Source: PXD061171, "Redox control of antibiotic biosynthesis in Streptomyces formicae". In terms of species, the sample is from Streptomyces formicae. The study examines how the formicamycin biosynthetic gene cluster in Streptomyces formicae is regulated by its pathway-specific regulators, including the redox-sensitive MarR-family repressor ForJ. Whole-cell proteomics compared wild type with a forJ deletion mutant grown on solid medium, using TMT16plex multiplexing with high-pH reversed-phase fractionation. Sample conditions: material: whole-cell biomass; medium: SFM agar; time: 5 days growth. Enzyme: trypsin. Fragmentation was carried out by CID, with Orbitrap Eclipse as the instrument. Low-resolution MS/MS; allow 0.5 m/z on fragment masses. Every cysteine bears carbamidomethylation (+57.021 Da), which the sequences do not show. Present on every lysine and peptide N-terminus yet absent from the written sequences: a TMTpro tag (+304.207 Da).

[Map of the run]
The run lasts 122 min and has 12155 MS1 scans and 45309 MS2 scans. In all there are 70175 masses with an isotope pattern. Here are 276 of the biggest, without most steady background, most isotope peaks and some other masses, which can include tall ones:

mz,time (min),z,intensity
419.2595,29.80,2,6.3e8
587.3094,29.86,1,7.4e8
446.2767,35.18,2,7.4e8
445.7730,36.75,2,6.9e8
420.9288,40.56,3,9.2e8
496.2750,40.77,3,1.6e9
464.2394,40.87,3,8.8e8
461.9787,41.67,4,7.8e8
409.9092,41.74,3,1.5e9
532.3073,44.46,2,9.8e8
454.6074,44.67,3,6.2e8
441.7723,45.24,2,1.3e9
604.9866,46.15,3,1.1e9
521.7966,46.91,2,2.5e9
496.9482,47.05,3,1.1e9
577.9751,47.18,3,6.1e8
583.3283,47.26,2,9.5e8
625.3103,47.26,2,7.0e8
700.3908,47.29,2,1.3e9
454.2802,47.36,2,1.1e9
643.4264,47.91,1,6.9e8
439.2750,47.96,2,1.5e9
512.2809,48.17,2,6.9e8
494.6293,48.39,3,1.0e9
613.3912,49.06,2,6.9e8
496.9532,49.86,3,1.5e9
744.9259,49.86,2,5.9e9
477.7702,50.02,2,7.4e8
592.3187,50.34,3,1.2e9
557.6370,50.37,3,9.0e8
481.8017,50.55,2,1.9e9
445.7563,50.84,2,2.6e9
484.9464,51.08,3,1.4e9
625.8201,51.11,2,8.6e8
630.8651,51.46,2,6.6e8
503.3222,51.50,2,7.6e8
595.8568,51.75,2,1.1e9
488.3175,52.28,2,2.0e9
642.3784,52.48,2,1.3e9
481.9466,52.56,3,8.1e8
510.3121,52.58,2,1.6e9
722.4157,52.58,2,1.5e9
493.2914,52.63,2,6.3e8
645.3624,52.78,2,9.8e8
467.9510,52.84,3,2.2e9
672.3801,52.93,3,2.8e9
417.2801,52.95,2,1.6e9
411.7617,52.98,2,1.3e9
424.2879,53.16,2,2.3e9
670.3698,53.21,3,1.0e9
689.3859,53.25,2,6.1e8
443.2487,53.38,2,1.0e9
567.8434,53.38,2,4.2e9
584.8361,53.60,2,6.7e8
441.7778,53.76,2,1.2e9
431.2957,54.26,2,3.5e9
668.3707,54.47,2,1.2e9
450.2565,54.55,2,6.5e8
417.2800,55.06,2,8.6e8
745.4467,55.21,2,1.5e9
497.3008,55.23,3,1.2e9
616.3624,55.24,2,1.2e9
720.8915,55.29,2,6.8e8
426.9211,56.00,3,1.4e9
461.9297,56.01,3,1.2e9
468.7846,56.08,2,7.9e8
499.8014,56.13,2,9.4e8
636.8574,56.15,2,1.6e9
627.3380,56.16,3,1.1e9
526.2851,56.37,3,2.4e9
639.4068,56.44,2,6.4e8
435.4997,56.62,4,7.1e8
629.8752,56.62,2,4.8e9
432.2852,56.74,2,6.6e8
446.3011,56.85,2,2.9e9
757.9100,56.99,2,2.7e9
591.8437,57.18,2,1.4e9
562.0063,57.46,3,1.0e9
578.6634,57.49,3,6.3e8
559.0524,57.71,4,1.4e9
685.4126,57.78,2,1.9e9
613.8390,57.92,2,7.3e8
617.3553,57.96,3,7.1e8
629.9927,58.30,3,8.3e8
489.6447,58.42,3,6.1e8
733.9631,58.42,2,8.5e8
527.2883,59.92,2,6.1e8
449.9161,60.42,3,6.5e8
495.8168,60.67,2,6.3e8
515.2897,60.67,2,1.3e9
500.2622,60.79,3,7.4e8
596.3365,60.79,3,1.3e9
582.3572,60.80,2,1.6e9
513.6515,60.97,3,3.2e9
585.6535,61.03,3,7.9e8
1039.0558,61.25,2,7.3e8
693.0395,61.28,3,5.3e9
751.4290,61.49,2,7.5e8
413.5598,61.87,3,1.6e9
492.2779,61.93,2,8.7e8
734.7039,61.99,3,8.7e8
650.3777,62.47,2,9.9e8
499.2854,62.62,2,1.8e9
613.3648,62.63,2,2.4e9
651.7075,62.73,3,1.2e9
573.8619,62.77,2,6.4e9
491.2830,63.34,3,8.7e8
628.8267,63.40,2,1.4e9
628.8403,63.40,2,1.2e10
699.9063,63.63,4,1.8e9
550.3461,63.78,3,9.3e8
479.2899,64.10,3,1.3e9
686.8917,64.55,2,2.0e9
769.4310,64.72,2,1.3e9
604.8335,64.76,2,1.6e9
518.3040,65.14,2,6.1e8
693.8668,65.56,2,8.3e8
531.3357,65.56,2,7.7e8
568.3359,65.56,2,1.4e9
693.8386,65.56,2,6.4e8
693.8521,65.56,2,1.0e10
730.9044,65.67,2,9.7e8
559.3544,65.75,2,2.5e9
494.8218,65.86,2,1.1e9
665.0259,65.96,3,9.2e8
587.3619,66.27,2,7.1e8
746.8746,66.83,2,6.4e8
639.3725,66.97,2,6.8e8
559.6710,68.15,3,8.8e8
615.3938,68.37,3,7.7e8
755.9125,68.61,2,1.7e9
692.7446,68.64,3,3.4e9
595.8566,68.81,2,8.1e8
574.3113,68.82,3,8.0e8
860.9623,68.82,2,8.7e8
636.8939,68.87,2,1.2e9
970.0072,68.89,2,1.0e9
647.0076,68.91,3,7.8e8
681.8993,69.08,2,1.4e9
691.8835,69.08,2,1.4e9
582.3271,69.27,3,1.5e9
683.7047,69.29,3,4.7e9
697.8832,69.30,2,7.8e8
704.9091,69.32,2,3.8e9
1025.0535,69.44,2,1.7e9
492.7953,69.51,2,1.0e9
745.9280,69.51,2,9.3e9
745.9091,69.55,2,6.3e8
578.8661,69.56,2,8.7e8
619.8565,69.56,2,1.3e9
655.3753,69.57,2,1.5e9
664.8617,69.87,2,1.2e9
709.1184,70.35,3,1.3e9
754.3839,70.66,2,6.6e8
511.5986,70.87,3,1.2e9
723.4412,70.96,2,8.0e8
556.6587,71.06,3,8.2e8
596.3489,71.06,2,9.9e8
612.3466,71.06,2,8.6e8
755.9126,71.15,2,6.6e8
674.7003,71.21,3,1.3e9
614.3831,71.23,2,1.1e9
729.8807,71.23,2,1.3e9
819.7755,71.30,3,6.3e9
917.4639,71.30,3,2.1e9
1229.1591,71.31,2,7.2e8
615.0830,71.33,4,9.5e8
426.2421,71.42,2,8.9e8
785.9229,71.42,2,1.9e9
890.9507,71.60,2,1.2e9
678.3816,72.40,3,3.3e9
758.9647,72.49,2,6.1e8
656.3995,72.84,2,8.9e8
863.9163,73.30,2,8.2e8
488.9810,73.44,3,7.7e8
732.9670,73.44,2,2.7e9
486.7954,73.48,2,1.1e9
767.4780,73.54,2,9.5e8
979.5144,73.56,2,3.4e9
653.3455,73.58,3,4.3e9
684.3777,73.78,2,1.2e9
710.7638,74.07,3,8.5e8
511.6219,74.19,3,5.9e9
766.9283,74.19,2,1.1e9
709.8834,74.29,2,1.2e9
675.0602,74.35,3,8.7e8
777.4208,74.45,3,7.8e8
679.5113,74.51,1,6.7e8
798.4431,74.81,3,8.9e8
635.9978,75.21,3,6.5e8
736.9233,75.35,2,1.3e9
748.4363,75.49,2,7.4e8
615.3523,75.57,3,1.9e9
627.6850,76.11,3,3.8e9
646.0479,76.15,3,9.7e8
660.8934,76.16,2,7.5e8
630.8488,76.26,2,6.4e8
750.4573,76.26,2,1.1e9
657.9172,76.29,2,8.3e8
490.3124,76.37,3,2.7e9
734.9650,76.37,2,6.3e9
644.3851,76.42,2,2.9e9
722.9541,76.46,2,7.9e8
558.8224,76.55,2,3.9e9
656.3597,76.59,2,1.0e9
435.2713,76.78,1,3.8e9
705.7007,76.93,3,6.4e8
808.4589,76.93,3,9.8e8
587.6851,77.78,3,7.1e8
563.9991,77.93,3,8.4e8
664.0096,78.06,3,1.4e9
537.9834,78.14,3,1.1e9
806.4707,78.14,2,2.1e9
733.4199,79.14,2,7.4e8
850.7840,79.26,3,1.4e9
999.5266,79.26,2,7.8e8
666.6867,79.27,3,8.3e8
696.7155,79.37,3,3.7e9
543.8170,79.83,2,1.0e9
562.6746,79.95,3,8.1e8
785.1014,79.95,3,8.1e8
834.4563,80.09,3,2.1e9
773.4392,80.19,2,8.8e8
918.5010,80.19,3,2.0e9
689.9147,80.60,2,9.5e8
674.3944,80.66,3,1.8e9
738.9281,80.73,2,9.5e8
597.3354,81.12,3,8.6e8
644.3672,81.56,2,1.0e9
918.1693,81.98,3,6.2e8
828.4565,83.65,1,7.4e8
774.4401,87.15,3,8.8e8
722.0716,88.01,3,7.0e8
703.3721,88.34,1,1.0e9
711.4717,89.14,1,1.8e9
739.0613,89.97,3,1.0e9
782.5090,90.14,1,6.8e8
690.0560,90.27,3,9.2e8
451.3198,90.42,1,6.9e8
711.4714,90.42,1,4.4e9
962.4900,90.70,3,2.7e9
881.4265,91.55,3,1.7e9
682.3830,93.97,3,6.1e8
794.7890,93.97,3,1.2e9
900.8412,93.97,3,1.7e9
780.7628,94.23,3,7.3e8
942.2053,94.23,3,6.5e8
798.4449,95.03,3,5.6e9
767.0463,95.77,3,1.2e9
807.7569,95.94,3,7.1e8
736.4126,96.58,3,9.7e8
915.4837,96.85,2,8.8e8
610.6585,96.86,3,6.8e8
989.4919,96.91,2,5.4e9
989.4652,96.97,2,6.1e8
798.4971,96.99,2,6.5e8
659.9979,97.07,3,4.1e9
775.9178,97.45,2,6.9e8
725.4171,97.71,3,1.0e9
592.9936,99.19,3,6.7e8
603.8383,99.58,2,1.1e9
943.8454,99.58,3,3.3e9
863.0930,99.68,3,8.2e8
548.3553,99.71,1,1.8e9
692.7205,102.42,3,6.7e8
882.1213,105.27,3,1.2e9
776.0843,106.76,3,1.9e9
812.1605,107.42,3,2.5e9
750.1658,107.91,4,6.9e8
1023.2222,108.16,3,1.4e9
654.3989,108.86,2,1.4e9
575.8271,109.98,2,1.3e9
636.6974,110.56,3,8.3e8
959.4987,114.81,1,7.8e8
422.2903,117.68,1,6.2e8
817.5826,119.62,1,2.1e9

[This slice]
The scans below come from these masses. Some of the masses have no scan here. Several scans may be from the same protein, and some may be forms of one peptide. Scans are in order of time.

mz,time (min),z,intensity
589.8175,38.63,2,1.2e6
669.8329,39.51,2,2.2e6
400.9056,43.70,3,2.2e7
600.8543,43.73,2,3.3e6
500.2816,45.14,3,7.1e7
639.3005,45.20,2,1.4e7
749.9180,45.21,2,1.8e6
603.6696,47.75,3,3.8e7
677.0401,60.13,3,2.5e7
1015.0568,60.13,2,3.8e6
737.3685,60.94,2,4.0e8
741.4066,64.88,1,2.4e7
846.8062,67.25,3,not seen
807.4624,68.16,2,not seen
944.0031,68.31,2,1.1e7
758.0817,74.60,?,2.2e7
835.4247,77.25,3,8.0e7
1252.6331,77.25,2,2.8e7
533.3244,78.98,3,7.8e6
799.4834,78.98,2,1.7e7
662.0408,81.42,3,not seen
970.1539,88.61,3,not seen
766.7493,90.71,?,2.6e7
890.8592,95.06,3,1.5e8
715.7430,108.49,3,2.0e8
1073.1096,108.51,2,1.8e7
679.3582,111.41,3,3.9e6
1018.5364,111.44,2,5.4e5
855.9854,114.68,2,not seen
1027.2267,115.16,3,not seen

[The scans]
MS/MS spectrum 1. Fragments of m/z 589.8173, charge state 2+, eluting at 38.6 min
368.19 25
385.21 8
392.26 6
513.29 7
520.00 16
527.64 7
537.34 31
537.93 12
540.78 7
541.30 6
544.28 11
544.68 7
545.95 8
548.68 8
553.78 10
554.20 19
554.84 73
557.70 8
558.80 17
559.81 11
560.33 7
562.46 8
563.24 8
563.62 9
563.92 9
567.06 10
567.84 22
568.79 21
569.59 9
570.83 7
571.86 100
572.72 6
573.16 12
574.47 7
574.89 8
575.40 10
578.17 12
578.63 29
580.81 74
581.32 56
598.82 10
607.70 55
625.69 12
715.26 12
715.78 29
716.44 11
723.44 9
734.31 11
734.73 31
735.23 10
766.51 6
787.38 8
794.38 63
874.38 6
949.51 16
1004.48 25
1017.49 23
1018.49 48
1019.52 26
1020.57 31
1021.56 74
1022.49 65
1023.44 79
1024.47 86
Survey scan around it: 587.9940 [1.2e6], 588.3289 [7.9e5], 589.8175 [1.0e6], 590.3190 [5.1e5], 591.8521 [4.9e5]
Proposed peptide: SNCGAPLR 55%
Source protein: FHA domain-containing protein (KY5_1113c, A0A291Q319), if the peptide is right
Labelled peaks: 368.19 (y3-NH3), 385.21 (y3), 392.26 (b1), 513.29 (y5), 580.81 (p-H2O++), 723.44 (b4), 787.38 (y7), 794.38 (b5), 874.38 (b6-NH3), 1004.48 (b7)

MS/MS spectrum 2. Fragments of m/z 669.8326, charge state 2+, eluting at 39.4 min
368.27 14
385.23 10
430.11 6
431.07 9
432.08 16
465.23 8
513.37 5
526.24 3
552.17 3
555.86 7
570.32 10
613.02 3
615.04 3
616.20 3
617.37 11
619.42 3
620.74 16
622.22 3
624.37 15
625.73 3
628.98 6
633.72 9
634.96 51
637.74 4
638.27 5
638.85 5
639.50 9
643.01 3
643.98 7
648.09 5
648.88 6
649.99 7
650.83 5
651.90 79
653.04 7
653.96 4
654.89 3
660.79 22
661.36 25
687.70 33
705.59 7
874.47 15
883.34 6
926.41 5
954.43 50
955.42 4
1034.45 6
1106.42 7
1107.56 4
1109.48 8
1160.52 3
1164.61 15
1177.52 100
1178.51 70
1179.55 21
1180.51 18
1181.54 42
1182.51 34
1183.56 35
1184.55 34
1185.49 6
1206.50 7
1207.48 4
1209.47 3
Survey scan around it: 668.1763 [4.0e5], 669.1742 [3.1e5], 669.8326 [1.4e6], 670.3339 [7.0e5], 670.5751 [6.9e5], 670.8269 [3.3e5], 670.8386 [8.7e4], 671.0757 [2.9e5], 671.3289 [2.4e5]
Proposed peptide: CSNCGAPLR 99%
Source protein: FHA domain-containing protein (KY5_1113c, A0A291Q319)
Labelled peaks: 368.27 (y3-NH3), 385.23 (y3), 465.23 (b1), 513.37 (y5), 552.17 (b2), 638.27 (a3), 660.79 (p-H2O++), 874.47 (y8), 883.34 (b5), 926.41 (a6), 954.43 (b6), 955.42 (b6 13C), 1034.45 (b7-NH3), 1164.61 (b8)

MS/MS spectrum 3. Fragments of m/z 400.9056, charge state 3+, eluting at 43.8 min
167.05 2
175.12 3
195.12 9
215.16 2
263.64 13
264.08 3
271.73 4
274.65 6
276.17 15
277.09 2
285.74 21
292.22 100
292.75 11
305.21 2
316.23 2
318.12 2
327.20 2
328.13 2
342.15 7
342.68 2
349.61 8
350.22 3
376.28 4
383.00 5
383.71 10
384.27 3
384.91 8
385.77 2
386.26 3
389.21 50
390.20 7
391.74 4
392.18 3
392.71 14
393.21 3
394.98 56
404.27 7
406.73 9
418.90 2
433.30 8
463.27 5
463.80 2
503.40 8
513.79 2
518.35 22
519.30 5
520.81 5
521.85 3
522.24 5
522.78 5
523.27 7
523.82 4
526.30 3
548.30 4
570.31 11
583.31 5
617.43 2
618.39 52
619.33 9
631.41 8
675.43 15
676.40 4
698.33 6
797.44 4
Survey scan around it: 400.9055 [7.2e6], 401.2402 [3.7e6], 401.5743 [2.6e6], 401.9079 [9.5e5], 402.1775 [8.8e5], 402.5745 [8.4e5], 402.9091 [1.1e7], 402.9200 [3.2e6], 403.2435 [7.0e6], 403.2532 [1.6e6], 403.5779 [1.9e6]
Proposed peptide: QHIELTR 99%
Source protein: Tryptophan--tRNA ligase (trpS, A0A291QEG7)
Labelled peaks: 175.12 (y1), 195.12 (y3++), 276.17 (y2), 285.74 (b2++), 316.23 (y5++), 389.21 (y3), 390.20 (y3 13C), 394.98 (p-H2O+++), 406.73 (b4++), 433.30 (b1), 463.27 (b5++), 513.79 (b6++), 518.35 (y4), 519.30 (y4 13C), 570.31 (b2), 631.41 (y5)

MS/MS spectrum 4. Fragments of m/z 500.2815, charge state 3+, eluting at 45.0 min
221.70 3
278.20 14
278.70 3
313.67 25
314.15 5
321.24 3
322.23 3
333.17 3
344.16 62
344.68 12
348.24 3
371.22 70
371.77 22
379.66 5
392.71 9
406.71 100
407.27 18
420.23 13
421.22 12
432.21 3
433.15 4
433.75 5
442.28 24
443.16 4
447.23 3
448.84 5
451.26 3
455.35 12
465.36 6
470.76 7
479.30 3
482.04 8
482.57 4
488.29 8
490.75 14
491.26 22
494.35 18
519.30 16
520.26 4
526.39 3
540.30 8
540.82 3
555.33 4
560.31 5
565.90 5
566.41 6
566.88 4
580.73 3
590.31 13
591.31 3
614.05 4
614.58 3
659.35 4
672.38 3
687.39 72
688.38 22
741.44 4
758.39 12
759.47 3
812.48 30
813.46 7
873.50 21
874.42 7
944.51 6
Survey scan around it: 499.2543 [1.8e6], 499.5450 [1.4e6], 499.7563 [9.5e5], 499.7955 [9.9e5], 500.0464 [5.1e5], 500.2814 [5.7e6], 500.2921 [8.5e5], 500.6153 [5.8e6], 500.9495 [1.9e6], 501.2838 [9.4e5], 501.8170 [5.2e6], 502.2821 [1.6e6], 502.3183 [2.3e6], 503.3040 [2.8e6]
Proposed peptide: HLADAPAVSASR 99%
Source protein: Uncharacterized protein (KY5_5699, A0A291QGR9)
Labelled peaks: 221.70 (b1++), 278.20 (b2++), 313.67 (b3++), 333.17 (y3), 344.16 (y7++), 371.22 (b4++), 406.71 (b5++), 420.23 (y4), 442.28 (b1), 443.16 (b1 13C), 455.35 (b6++), 482.04 (b7-H2O++), 491.26 (b7++), 494.35 (p-H2O+++), 519.30 (y5), 540.30 (b8++), 555.33 (b2), 590.31 (y6), 591.31 (y6 13C), 687.39 (y7), 688.38 (y7 13C), 741.44 (b4), 758.39 (y8), 759.47 (y8 13C), 812.48 (b5), 813.46 (b5 13C), 873.50 (y9), 874.42 (y9 13C), 944.51 (y10)

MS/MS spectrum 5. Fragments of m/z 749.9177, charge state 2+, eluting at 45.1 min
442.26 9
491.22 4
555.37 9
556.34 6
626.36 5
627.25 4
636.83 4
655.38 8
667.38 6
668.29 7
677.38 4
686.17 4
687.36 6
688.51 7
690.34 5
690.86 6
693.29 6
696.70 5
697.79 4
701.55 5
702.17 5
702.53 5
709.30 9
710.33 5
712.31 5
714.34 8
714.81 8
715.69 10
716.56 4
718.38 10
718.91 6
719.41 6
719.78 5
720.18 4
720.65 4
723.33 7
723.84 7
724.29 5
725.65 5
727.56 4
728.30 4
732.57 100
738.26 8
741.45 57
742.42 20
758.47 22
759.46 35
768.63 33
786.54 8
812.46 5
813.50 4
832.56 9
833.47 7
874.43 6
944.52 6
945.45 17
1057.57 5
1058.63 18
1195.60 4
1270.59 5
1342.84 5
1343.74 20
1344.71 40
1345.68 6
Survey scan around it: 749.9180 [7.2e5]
The same neutral mass as scan 4, in a different charge state and at about the same time. The peaks in common include scan 4's b1, b2, b5, y7, y8 and y10.
Proposed peptide: HLADAPAVSASR 90%
Source protein: Uncharacterized protein (KY5_5699, A0A291QGR9)
Labelled peaks: 442.26 (b1), 555.37 (b2), 626.36 (b3), 687.36 (y7), 723.33 (b4-H2O), 758.47 (y8), 812.46 (b5), 944.52 (y10), 1057.57 (y11)

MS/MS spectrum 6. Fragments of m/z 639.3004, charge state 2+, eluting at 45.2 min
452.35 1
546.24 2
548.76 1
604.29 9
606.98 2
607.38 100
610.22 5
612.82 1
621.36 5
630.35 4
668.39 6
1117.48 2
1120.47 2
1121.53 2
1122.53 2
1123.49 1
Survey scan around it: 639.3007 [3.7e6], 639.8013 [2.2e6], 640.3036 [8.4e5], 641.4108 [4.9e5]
Proposed peptide: FTDM[+15.9949]CGAR 90%
Source protein: Phosphoribosylformylglycinamidine synthase subunit PurL (purL, A0A291QBA2)
Labelled peaks: 452.35 (b1), 610.22 (y5), 630.35 (p-H2O++), 668.39 (b3)

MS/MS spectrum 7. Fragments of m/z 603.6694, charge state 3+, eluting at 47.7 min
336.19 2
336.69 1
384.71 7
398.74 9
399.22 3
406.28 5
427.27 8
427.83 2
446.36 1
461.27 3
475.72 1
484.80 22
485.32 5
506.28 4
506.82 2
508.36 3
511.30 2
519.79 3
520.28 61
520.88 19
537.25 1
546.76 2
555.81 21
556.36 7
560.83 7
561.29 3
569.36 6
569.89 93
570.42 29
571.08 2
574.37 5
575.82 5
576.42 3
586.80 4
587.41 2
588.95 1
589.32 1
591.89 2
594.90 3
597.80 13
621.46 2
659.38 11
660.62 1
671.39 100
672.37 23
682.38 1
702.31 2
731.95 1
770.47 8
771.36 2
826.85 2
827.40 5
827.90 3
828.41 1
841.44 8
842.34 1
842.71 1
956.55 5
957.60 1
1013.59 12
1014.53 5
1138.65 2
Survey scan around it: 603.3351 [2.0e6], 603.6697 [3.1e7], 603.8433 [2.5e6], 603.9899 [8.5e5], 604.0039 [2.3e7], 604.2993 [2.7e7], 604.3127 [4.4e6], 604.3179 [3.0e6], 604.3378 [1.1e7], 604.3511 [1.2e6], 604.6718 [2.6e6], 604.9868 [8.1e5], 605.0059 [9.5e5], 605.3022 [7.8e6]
Proposed peptide: TPVGHGDAVPGAVTAR 99%
Source protein: Uncharacterized protein (KY5_5699, A0A291QGR9)
Labelled peaks: 398.74 (b5++), 406.28 (b1), 427.27 (b6++), 484.80 (b7++), 511.30 (b8-H2O++), 520.28 (b8++), 556.36 (y6-H2O), 560.83 (b9-H2O++), 569.89 (b9++), 575.82 (y12++), 597.80 (p-H2O+++), 659.38 (b4), 671.39 (y7), 672.37 (y7 13C), 702.31 (y15++), 770.47 (y8), 771.36 (y8 13C), 841.44 (y9), 842.34 (y9 13C), 956.55 (y10), 957.60 (y10 13C), 1013.59 (y11), 1014.53 (y11 13C), 1138.65 (b9)

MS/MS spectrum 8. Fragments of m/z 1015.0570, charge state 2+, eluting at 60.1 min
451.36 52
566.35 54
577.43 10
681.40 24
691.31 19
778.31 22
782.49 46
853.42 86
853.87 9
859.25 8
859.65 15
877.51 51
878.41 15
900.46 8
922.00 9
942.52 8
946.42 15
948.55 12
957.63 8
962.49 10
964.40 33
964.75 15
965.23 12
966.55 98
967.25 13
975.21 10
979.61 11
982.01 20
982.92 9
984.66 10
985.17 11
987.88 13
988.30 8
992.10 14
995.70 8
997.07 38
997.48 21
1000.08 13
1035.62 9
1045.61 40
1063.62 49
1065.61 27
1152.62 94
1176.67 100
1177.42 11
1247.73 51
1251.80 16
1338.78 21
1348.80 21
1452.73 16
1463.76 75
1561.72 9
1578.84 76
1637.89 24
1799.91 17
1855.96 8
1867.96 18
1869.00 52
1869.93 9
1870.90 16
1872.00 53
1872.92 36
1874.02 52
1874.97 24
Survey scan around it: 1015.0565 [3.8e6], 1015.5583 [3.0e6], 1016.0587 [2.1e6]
Proposed peptide: SGGANSVSVIATDDK 99%
Source protein: Ferrous iron transport periplasmic protein EfeO, contains peptidase-M75 domain and (Frequently) cupredoxin-like domain (KY5_2273, A0A291Q6D4)
Labelled peaks: 451.36 (y1), 566.35 (y2), 577.43 (b4), 681.40 (y3), 691.31 (b5), 778.31 (b6), 782.49 (y4), 853.42 (y5), 877.51 (b7), 878.41 (b7 13C), 946.42 (b8-H2O), 948.55 (y6-H2O), 964.40 (b8), 966.55 (y6), 1035.62 (a9), 1045.61 (b9-H2O), 1063.62 (b9), 1065.61 (y7), 1152.62 (y8), 1176.67 (b10), 1247.73 (b11), 1251.80 (y9), 1338.78 (y10), 1348.80 (b12), 1452.73 (y11), 1463.76 (b13), 1561.72 (b14-NH3), 1578.84 (b14), 1637.89 (y14)

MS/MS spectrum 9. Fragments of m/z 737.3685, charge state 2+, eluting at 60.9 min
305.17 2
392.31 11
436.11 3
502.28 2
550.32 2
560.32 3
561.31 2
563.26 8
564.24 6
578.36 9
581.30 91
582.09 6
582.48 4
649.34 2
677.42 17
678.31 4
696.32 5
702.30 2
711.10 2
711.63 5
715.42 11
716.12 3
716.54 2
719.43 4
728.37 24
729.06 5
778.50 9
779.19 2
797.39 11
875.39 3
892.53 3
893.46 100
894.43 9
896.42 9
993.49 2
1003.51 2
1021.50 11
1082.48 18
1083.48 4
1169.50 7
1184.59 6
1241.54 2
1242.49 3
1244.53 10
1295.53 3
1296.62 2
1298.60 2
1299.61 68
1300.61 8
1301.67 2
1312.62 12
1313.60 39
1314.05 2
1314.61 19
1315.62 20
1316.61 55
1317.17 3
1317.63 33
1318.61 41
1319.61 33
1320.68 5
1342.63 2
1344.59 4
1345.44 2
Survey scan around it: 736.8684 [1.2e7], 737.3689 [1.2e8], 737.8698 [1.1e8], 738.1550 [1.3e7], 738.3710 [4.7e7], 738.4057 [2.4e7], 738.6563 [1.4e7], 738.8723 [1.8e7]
Proposed peptide: SWVTDQYDR 99%
Source protein: Phosphoribosylformylglycinamidine synthase subunit PurL (purL, A0A291QBA2)
Labelled peaks: 392.31 (b1), 436.11 (y3-NH3), 550.32 (a2), 560.32 (b2-H2O), 563.26 (y4-H2O), 578.36 (b2), 581.30 (y4), 677.42 (b3), 696.32 (y5), 728.37 (p-H2O++), 778.50 (b4), 797.39 (y6), 875.39 (b5-H2O), 893.46 (b5), 894.43 (b5 13C), 896.42 (y7), 1003.51 (b6-H2O), 1021.50 (b6), 1082.48 (y8), 1083.48 (y8 13C), 1184.59 (b7), 1299.61 (b8), 1300.61 (b8 13C)

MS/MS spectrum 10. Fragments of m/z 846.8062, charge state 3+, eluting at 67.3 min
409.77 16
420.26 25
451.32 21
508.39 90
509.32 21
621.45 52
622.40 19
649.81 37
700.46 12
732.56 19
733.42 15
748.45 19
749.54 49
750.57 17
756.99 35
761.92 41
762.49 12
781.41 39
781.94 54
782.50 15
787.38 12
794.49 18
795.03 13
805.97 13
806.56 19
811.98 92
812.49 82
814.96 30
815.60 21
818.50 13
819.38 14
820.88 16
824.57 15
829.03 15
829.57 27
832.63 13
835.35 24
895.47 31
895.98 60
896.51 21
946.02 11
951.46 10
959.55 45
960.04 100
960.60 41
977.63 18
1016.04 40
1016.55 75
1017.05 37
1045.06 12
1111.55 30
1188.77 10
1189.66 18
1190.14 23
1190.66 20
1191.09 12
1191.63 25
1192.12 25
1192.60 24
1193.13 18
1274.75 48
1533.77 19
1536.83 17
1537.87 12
Proposed peptide: ERIDSVALSNGDEVQIGK 90%
Source protein: FHA domain-containing protein (KY5_1113c, A0A291Q319)
Labelled peaks: 409.77 (b4++), 451.32 (y1), 508.39 (y2), 509.32 (y2 13C), 621.45 (y3), 622.40 (y3 13C), 732.56 (y11++ or y4-NH3), 749.54 (y4), 750.57 (y4 13C), 781.41 (b12++), 818.50 (b4), 895.47 (b14++), 959.55 (b15++), 977.63 (y6), 1016.04 (b16++), 1188.77 (b8)

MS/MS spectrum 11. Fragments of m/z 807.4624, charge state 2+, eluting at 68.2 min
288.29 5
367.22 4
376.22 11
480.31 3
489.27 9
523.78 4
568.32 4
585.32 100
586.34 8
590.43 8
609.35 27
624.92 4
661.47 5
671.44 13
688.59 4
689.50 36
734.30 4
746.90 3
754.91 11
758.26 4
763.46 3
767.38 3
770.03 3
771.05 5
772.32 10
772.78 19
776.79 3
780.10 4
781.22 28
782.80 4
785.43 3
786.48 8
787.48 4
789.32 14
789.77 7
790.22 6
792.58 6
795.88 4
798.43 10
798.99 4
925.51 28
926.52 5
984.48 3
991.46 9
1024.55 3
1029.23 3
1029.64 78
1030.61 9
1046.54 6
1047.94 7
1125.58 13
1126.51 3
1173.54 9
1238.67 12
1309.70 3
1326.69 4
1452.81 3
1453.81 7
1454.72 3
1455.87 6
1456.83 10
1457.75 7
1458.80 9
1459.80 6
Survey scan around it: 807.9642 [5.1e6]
Proposed peptide: AITVPQDPAELR 99%
Source protein: Tryptophan--tRNA ligase (trpS, A0A291QEG7)
Labelled peaks: 288.29 (y2), 376.22 (b1), 489.27 (b2), 568.32 (y5-NH3), 585.32 (y5), 586.34 (y5 13C), 590.43 (b3), 661.47 (a4), 671.44 (b4-H2O), 689.50 (b4), 786.48 (b5), 787.48 (b5 13C), 798.43 (p-H2O++), 925.51 (y8), 926.52 (y8 13C), 1024.55 (y9), 1029.64 (b7), 1030.61 (b7 13C), 1125.58 (y10), 1238.67 (y11), 1309.70 (b10-NH3), 1326.69 (b10)

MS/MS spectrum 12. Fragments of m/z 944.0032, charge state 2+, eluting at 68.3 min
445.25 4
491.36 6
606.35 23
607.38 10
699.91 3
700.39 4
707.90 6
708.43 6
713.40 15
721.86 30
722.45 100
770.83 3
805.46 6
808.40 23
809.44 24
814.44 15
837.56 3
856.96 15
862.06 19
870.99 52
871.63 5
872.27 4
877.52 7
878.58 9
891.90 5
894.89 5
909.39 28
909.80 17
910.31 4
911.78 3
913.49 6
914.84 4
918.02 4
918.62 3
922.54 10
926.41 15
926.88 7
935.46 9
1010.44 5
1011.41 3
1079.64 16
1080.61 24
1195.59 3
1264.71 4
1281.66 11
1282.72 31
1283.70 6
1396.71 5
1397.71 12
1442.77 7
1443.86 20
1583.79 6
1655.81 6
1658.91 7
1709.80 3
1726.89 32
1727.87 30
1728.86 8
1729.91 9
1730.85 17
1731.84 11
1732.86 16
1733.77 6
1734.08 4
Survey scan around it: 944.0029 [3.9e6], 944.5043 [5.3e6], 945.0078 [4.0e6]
Proposed peptide: WDSDTTKPSLE 99%
Source protein: Phytase-like domain-containing protein (KY5_0552, A0A291Q1F8)
Labelled peaks: 445.25 (y4), 491.36 (b1), 606.35 (b2), 607.38 (b2 13C), 721.86 (b7++), 808.40 (b4), 877.52 (y5), 909.39 (b5), 1010.44 (b6), 1011.41 (b6 13C), 1079.64 (y7), 1264.71 (y9-NH3), 1281.66 (y9), 1396.71 (y10), 1442.77 (b7)

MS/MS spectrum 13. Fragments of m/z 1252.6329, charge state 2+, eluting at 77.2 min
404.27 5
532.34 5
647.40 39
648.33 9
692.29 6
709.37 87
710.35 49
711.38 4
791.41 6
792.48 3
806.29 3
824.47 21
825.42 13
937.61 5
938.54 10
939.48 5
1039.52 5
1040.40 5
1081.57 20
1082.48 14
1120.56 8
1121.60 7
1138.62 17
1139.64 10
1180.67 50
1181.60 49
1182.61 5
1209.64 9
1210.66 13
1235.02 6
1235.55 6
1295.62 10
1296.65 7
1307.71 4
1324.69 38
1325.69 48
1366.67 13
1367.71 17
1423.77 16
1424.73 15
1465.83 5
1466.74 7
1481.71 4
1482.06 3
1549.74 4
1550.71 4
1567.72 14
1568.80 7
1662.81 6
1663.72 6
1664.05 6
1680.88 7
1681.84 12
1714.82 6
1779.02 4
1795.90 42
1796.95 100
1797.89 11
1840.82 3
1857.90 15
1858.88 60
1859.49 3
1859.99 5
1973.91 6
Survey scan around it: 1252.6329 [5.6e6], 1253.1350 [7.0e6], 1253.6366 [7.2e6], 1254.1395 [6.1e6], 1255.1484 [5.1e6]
Proposed peptide: VQDGSFTVADVGSLN[+0.9840]GTYVNR 99%
Source protein: FHA domain-containing protein (KY5_1113c, A0A291Q319)
Labelled peaks: 404.27 (b1), 532.34 (b2), 647.40 (b3), 692.29 (y6-NH3), 709.37 (y6), 710.35 (y6 13C), 791.41 (b5), 792.48 (b5 13C), 824.47 (y7), 825.42 (y7 13C), 937.61 (y8), 938.54 (b6), 939.48 (b6 13C), 1039.52 (b7), 1081.57 (y10), 1082.48 (y10 13C), 1120.56 (b8-H2O), 1138.62 (b8), 1139.64 (b8 13C), 1180.67 (y11), 1209.64 (b9), 1295.62 (y12), 1307.71 (b10-NH3), 1324.69 (b10), 1366.67 (y13), 1423.77 (b11), 1424.73 (b11 13C), 1465.83 (y14), 1550.71 (b13-NH3), 1567.72 (b13), 1568.80 (b13 13C), 1662.81 (b14-H2O), 1663.72 (b14-H2O 13C), 1680.88 (b14), 1779.02 (b15-NH3), 1795.90 (b15), 1840.82 (y18-NH3), 1857.90 (y18)

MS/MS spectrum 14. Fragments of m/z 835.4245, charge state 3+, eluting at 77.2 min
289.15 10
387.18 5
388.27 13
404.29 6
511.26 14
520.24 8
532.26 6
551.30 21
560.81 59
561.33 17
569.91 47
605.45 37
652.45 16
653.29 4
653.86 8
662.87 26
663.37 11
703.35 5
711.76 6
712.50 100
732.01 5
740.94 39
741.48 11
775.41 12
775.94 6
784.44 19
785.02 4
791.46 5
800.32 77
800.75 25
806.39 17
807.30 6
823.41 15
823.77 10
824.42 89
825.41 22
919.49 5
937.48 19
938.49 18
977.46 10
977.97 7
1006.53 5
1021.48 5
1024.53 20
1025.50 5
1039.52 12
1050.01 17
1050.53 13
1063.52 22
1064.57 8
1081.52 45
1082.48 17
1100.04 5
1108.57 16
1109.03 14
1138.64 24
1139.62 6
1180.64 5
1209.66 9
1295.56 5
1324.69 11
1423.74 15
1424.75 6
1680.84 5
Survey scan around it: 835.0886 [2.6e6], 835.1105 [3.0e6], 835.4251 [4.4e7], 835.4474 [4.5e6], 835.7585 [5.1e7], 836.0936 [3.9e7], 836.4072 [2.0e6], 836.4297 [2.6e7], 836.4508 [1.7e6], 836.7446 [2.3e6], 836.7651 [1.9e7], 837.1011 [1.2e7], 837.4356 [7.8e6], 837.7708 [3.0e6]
Same neutral mass as scan 13, at another charge and at about the same time. Shared peaks include scan 13's b10, b11, b14, y7, y8, y10, y11 and y12.
Proposed peptide: VQDGSFTVADVGSLN[+0.9840]GTYVNR 90%
Source protein: FHA domain-containing protein (KY5_1113c, A0A291Q319)
Labelled peaks: 289.15 (y2), 388.27 (y3), 404.29 (b1), 520.24 (b7++), 551.30 (y4), 569.91 (b8++), 605.45 (b9++), 652.45 (y5), 653.29 (y5 13C), 653.86 (b10-H2O++), 662.87 (b10++), 703.35 (b11-H2O++), 712.50 (b11++), 732.01 (b12-H2O++), 740.94 (b12++), 791.46 (b5), 806.39 (y7-H2O), 807.30 (y7-H2O 13C), 824.42 (y7), 825.41 (y7 13C), 919.49 (y8-H2O), 937.48 (y8), 977.46 (b17++), 1006.53 (y9-H2O), 1021.48 (b7-H2O), 1024.53 (y9), 1025.50 (y9 13C), 1039.52 (b7), 1050.01 (b18-H2O++), 1063.52 (y10-H2O), 1064.57 (y10-H2O 13C), 1081.52 (y10), 1082.48 (y10 13C), 1108.57 (b19++), 1138.64 (b8), 1139.62 (b8 13C), 1180.64 (y11), 1209.66 (b9), 1295.56 (y12), 1324.69 (b10), 1423.74 (b11), 1424.75 (b11 13C), 1680.84 (b14)

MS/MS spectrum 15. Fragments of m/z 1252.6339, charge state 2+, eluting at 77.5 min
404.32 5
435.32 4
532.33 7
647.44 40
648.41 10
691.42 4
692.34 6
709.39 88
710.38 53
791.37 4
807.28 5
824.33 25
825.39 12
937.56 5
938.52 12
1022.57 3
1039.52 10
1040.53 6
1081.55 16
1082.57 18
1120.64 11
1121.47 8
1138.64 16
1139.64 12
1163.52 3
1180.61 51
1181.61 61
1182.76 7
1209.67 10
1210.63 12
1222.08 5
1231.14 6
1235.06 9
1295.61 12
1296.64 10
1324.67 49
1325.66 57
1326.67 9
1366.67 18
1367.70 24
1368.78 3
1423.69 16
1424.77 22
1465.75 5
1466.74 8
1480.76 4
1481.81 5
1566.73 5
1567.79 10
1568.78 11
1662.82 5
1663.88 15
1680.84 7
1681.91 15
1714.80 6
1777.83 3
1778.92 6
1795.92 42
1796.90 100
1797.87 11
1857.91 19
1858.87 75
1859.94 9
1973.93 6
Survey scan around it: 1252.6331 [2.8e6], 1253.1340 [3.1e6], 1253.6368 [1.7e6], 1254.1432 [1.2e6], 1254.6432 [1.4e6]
Same neutral mass as scan 14, at another charge and at about the same time. Recurring here: that scan's b10, b11, b14, y7, y8, y10, y11 and y12.
Proposed peptide: VQDGSFTVADVGSLN[+0.9840]GTYVNR 99%
Source protein: FHA domain-containing protein (KY5_1113c, A0A291Q319)
Labelled peaks: 404.32 (b1), 532.33 (b2), 647.44 (b3), 648.41 (b3 13C), 691.42 (y6-H2O), 692.34 (y6-NH3), 709.39 (y6), 710.38 (y6 13C), 791.37 (b5), 807.28 (y7-NH3), 824.33 (y7), 825.39 (y7 13C), 937.56 (y8), 938.52 (b6), 1022.57 (b7-NH3), 1039.52 (b7), 1040.53 (b7 13C), 1081.55 (y10), 1120.64 (b8-H2O), 1138.64 (b8), 1139.64 (b8 13C), 1163.52 (y11-NH3), 1180.61 (y11), 1181.61 (a9), 1209.67 (b9), 1295.61 (y12), 1296.64 (y12 13C), 1324.67 (b10), 1366.67 (y13), 1423.69 (b11), 1465.75 (y14), 1480.76 (b12), 1566.73 (y15), 1567.79 (b13), 1568.78 (b13 13C), 1662.82 (b14-H2O), 1663.88 (b14-NH3), 1680.84 (b14), 1777.83 (b15-H2O), 1778.92 (b15-NH3), 1795.92 (b15), 1857.91 (y18)

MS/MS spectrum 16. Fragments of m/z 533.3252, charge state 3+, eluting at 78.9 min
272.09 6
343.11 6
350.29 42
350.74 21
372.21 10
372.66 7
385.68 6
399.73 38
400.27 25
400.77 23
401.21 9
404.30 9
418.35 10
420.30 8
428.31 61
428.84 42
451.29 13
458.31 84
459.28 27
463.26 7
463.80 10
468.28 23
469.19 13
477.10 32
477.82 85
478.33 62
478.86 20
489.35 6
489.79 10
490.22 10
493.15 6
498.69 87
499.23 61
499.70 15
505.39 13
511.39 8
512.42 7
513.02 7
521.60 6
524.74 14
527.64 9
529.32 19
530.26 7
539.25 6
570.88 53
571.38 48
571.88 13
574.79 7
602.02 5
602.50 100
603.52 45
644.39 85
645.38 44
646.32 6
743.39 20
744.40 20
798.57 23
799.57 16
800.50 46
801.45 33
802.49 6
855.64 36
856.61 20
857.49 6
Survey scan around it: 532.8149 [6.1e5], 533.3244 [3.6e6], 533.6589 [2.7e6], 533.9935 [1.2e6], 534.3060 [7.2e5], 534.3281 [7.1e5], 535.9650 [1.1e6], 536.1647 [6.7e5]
Proposed peptide: LLAPVGVDAPSVR 99%
Source protein: Putative membrane protein (KY5_6123c, A0A291QHF5)
Labelled peaks: 372.21 (y7++), 418.35 (b1), 428.31 (b6++), 458.31 (y4), 459.28 (y4 13C), 477.82 (b7++), 498.69 (y10++), 511.39 (y5-H2O), 527.64 (p-H2O+++), 529.32 (y5), 530.26 (y5 13C), 570.88 (b9++), 602.50 (b3), 603.52 (b3 13C), 644.39 (y6), 645.38 (y6 13C), 743.39 (y7), 798.57 (b5), 800.50 (y8), 855.64 (b6), 856.61 (b6 13C)

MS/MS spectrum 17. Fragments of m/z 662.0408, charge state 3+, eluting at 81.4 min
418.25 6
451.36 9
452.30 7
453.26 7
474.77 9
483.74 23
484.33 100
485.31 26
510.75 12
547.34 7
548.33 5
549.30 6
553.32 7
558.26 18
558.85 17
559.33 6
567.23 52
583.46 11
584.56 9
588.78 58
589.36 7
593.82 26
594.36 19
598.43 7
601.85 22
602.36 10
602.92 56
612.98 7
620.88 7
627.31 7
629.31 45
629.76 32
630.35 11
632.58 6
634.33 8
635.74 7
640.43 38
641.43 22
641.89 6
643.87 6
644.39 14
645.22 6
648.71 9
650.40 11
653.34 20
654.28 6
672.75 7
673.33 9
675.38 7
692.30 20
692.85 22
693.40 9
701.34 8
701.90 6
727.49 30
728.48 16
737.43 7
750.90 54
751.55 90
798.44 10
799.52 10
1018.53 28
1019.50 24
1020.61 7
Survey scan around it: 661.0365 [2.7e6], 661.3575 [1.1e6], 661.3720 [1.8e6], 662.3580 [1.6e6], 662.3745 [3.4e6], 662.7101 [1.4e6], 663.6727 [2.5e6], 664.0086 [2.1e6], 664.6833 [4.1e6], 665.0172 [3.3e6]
Proposed peptide: LEQLDDPAASGVPVLR 99%
Source protein: Phytase-like domain-containing protein (KY5_0552, A0A291Q1F8)
Labelled peaks: 418.25 (b1), 483.74 (y10++), 484.33 (y4), 485.31 (y4 13C), 547.34 (b2), 583.46 (y5), 593.82 (b8++), 629.31 (b9++), 640.43 (y6), 673.33 (b10++), 675.38 (b3), 701.34 (b11++), 727.49 (y7), 728.48 (y7 13C), 750.90 (b12++), 798.44 (y8), 799.52 (b13++), 1018.53 (b6)

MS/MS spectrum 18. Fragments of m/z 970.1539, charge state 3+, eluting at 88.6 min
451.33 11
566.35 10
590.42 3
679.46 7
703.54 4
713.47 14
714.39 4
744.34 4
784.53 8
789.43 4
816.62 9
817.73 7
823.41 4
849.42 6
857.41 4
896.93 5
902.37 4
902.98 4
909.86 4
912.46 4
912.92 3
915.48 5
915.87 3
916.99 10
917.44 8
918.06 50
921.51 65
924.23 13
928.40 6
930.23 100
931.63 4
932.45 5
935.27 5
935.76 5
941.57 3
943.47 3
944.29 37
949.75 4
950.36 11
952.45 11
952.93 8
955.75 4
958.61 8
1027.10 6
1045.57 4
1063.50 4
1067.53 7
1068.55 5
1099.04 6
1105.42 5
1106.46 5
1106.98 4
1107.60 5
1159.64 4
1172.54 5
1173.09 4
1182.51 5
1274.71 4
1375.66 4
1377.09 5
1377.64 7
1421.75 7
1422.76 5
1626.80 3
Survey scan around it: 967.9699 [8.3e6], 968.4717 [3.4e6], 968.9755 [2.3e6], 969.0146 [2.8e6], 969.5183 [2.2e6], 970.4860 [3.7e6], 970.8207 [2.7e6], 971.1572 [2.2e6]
Proposed peptide: TLALINDNDFGM[+15.9949]TDGPEAFDK 99%
Source protein: Phytase-like domain-containing protein (KY5_0552, A0A291Q1F8)
Labelled peaks: 451.33 (y1), 566.35 (y2), 590.42 (b3), 703.54 (b4), 713.47 (y3), 714.39 (y3 13C), 744.34 (y11++), 784.53 (y4), 816.62 (b5), 921.51 (b14++), 924.23 (y14-NH3++), 932.45 (y14++), 950.36 (b15++), 1045.57 (b7), 1067.53 (y7), 1068.55 (y7 13C), 1159.64 (b8), 1182.51 (y8), 1274.71 (b9), 1421.75 (b10), 1422.76 (b10 13C)

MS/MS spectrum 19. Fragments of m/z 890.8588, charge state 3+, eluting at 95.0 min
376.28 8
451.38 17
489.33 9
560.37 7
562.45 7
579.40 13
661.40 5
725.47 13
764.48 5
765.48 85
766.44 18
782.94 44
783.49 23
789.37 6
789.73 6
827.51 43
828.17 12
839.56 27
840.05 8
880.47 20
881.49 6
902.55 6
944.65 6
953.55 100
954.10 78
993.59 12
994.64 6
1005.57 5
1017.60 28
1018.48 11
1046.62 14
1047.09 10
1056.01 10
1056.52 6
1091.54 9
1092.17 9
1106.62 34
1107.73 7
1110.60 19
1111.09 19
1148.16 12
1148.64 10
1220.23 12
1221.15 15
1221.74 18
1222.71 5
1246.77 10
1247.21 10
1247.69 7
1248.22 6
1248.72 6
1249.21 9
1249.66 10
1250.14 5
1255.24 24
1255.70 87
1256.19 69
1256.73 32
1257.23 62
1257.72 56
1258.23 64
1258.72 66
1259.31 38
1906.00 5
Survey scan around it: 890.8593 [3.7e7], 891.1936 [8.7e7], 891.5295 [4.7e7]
Proposed peptide: ALATQLDKDLLDWQK 99%
Source protein: Ferrous iron transport periplasmic protein EfeO, contains peptidase-M75 domain and (Frequently) cupredoxin-like domain (KY5_2273, A0A291Q6D4)
Labelled peaks: 376.28 (b1), 451.38 (y1), 489.33 (b2), 560.37 (b3), 562.45 (y2-NH3), 579.40 (y2), 661.40 (b4), 725.47 (b8++), 765.48 (y3), 766.44 (y3 13C), 782.94 (b9++), 789.37 (b5), 827.51 (y8++), 839.56 (b10++), 880.47 (y4), 881.49 (y4 13C), 902.55 (b6), 944.65 (b12-H2O++), 953.55 (b12++), 993.59 (y5), 994.64 (y5 13C), 1005.57 (y11++), 1017.60 (b7), 1018.48 (b7 13C), 1046.62 (b13++), 1056.01 (y12++), 1091.54 (y13++), 1106.62 (y6), 1107.73 (y6 13C), 1111.09 (b14++), 1148.16 (y14++), 1221.74 (y7), 1222.71 (y7 13C), 1906.00 (b12)

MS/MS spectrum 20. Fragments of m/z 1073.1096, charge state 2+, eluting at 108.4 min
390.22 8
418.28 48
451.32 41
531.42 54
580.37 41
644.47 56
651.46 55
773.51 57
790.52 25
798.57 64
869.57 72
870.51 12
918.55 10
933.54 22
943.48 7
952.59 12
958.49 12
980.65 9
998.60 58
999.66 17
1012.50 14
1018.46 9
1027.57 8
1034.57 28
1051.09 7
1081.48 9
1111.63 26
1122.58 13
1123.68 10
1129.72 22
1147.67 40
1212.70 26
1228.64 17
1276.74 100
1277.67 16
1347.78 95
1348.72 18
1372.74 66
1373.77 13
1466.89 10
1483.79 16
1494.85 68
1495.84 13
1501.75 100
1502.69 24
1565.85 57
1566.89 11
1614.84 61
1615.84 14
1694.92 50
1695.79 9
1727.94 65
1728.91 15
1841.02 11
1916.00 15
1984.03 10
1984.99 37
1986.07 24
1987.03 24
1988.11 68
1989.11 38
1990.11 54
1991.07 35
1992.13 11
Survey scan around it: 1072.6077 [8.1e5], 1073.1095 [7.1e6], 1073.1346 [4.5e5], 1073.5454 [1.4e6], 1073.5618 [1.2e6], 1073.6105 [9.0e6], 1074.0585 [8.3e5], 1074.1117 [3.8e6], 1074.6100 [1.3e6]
Proposed peptide: LLIECTLEAFAEK 99%
Source protein: Phosphoribosylformylglycinamidine synthase subunit PurL (purL, A0A291QBA2)
Labelled peaks: 390.22 (a1), 418.28 (b1), 451.32 (y1), 531.42 (b2), 580.37 (y2), 644.47 (b3), 651.46 (y3), 773.51 (b4), 798.57 (y4), 869.57 (y5), 870.51 (y5 13C), 933.54 (b5), 980.65 (y6-H2O), 998.60 (y6), 999.66 (y6 13C), 1034.57 (b6), 1111.63 (y7), 1129.72 (b7-H2O), 1147.67 (b7), 1212.70 (y8), 1276.74 (b8), 1277.67 (b8 13C), 1347.78 (b9), 1348.72 (b9 13C), 1372.74 (y9), 1373.77 (y9 13C), 1466.89 (a10), 1483.79 (y10-H2O), 1494.85 (b10), 1495.84 (b10 13C), 1501.75 (y10), 1502.69 (y10 13C), 1565.85 (b11), 1566.89 (b11 13C), 1614.84 (y11), 1615.84 (y11 13C), 1694.92 (b12), 1695.79 (b12 13C), 1727.94 (y12), 1728.91 (y12 13C)

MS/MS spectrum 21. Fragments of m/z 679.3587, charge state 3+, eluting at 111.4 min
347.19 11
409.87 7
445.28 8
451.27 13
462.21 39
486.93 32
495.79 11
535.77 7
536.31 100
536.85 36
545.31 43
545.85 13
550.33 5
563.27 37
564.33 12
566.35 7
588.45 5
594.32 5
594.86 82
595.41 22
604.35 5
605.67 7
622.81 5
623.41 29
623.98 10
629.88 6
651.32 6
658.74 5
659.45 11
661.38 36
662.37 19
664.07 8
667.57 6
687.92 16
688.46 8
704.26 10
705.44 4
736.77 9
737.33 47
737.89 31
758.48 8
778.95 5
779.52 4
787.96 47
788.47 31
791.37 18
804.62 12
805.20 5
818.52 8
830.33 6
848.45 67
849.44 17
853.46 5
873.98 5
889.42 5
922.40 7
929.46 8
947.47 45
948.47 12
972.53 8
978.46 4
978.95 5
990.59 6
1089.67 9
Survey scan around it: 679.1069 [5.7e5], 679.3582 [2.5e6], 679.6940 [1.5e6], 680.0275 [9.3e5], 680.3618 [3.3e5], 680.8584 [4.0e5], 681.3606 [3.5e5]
Proposed peptide: WDVIATVVGEVTDGDR 99%
Source protein: Phosphoribosylformylglycinamidine synthase subunit PurL (purL, A0A291QBA2)
Labelled peaks: 347.19 (y3), 462.21 (y4), 495.79 (b6++), 563.27 (y5), 564.33 (y5 13C), 594.86 (b8++), 623.41 (b9++), 662.37 (y6), 687.92 (b10++), 737.33 (b11++), 778.95 (b12-H2O++), 787.96 (b12++), 791.37 (y7), 818.52 (b4), 848.45 (y8), 849.44 (y8 13C), 873.98 (b14++), 929.46 (y9-H2O), 947.47 (y9), 948.47 (y9 13C), 972.53 (b6-H2O), 990.59 (b6), 1089.67 (b7)

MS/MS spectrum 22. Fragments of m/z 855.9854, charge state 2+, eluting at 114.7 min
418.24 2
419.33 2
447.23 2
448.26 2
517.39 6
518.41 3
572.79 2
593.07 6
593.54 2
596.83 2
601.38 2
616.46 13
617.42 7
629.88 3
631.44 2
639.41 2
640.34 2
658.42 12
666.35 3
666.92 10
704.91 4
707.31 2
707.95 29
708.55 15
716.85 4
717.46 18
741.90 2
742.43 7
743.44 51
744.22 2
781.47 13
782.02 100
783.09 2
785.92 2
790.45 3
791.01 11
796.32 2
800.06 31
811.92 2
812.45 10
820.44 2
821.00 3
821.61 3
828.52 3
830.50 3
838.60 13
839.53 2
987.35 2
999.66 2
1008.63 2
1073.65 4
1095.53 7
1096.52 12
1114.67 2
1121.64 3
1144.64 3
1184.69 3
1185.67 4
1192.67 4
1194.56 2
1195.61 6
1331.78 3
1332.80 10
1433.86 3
Proposed peptide: LVVPDGLDAFTFL 90%
Source protein: Phosphoribosylformylglycinamidine synthase subunit PurL (purL, A0A291QBA2)
Labelled peaks: 517.39 (b2), 518.41 (b2 13C), 616.46 (b3), 617.42 (b3 13C), 828.52 (b5), 1184.69 (b9), 1331.78 (b10)

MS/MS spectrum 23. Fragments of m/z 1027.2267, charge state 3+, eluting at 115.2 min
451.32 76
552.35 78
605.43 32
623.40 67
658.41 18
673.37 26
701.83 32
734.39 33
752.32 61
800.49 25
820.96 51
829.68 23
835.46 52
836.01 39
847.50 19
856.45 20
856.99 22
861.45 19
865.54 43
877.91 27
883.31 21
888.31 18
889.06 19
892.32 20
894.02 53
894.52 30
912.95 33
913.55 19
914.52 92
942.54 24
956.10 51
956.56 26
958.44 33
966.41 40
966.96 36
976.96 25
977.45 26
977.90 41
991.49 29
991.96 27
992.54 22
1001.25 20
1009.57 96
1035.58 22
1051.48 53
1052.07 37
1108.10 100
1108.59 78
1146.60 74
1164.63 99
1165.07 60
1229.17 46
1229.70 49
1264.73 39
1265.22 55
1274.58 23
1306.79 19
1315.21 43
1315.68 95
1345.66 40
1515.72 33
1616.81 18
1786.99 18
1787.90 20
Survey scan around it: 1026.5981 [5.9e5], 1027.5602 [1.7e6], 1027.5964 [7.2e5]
Proposed peptide: DQALEADVQAGLTAVEEGLLEATK 99%
Source protein: Octaprenyl-diphosphate synthase (KY5_4728, A0A291QE10)
Labelled peaks: 451.32 (y1), 552.35 (y2), 623.40 (y3), 673.37 (b10++), 752.32 (y4), 835.46 (b14-H2O++), 847.50 (y5-H2O), 861.45 (b5), 865.54 (y5), 894.02 (b15++), 914.52 (b6-H2O), 958.44 (b16++), 1035.58 (y7), 1051.48 (b18++), 1108.10 (b19++), 1146.60 (b8), 1164.63 (y8), 1165.07 (b20++), 1229.17 (b21++), 1264.73 (b22++), 1274.58 (b9), 1315.21 (b23++), 1345.66 (b10), 1515.72 (b12), 1616.81 (b13), 1786.99 (b15), 1787.90 (b15 13C)

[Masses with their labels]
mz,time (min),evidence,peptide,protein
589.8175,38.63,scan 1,SNCGAPLR (uncertain),"FHA domain-containing protein (A0A291Q319), if the peptide is right"
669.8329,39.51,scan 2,CSNCGAPLR,FHA domain-containing protein (A0A291Q319)
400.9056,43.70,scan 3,QHIELTR,trpS
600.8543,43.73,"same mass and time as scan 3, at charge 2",QHIELTR,trpS
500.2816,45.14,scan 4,HLADAPAVSASR,Uncharacterized protein (A0A291QGR9)
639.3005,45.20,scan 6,FTDM[+15.9949]CGAR,purL
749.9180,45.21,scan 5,HLADAPAVSASR,Uncharacterized protein (A0A291QGR9)
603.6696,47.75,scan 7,TPVGHGDAVPGAVTAR,Uncharacterized protein (A0A291QGR9)
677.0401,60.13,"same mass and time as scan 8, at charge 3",SGGANSVSVIATDDK,"Ferrous iron transport periplasmic protein EfeO, contains peptidase-M75 domain and (Frequently) cupredoxin-like domain (A0A291Q6D4)"
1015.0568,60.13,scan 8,SGGANSVSVIATDDK,"Ferrous iron transport periplasmic protein EfeO, contains peptidase-M75 domain and (Frequently) cupredoxin-like domain (A0A291Q6D4)"
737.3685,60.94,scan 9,SWVTDQYDR,purL
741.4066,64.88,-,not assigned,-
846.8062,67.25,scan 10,ERIDSVALSNGDEVQIGK,FHA domain-containing protein (A0A291Q319)
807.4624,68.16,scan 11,AITVPQDPAELR,trpS
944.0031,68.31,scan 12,WDSDTTKPSLE,Phytase-like domain-containing protein (A0A291Q1F8)
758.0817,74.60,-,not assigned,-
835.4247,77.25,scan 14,VQDGSFTVADVGSLN[+0.9840]GTYVNR,FHA domain-containing protein (A0A291Q319)
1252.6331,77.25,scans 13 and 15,VQDGSFTVADVGSLN[+0.9840]GTYVNR,FHA domain-containing protein (A0A291Q319)
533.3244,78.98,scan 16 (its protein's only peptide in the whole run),LLAPVGVDAPSVR,Putative membrane protein (A0A291QHF5) (rests on one peptide)
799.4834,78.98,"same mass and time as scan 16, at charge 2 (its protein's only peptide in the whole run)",LLAPVGVDAPSVR,Putative membrane protein (A0A291QHF5) (rests on one peptide)
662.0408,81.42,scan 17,LEQLDDPAASGVPVLR,Phytase-like domain-containing protein (A0A291Q1F8)
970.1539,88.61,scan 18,TLALINDNDFGM[+15.9949]TDGPEAFDK,Phytase-like domain-containing protein (A0A291Q1F8)
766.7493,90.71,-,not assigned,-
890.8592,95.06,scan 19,ALATQLDKDLLDWQK,"Ferrous iron transport periplasmic protein EfeO, contains peptidase-M75 domain and (Frequently) cupredoxin-like domain (A0A291Q6D4)"
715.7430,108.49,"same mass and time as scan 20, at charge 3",LLIECTLEAFAEK,purL
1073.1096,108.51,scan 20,LLIECTLEAFAEK,purL
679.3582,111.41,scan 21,WDVIATVVGEVTDGDR,purL
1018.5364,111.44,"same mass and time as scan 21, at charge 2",WDVIATVVGEVTDGDR,purL
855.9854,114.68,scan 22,LVVPDGLDAFTFL,purL
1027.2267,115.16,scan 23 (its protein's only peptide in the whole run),DQALEADVQAGLTAVEEGLLEATK,Octaprenyl-diphosphate synthase (A0A291QE10) (rests on one peptide)

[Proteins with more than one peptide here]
- Scans 2, 10, 13, 14 and 15: 3 peptides of FHA domain-containing protein (KY5_1113c, A0A291Q319). These scans cover residues 19-27 and 127-165 of its 177 residues. Scan 1 may belong here too.
- Scans 3 and 11: 2 peptides of Tryptophan--tRNA ligase (trpS, A0A291QEG7). These scans cover residues 49-60 and 156-162 of its 337 residues.
- Scans 4, 5 and 7: 2 peptides of Uncharacterized protein (KY5_5699, A0A291QGR9). These scans cover residues 270-281 and 312-327 of its 357 residues.
- Scans 6, 9, 20, 21 and 22: 5 peptides of Phosphoribosylformylglycinamidine synthase subunit PurL (purL, A0A291QBA2). These scans cover residues 259-271, 346-361, 433-441, 669-681 and 701-708 of its 749 residues.
- Scans 8 and 19: 2 peptides of Ferrous iron transport periplasmic protein EfeO, contains peptidase-M75 domain and (Frequently) cupredoxin-like domain (KY5_2273, A0A291Q6D4). These scans cover residues 35-49 and 245-259 of its 391 residues.
- Scans 12, 17 and 18: 3 peptides of Phytase-like domain-containing protein (KY5_0552, A0A291Q1F8). These scans cover residues 362-386 and 413-433 of its 455 residues.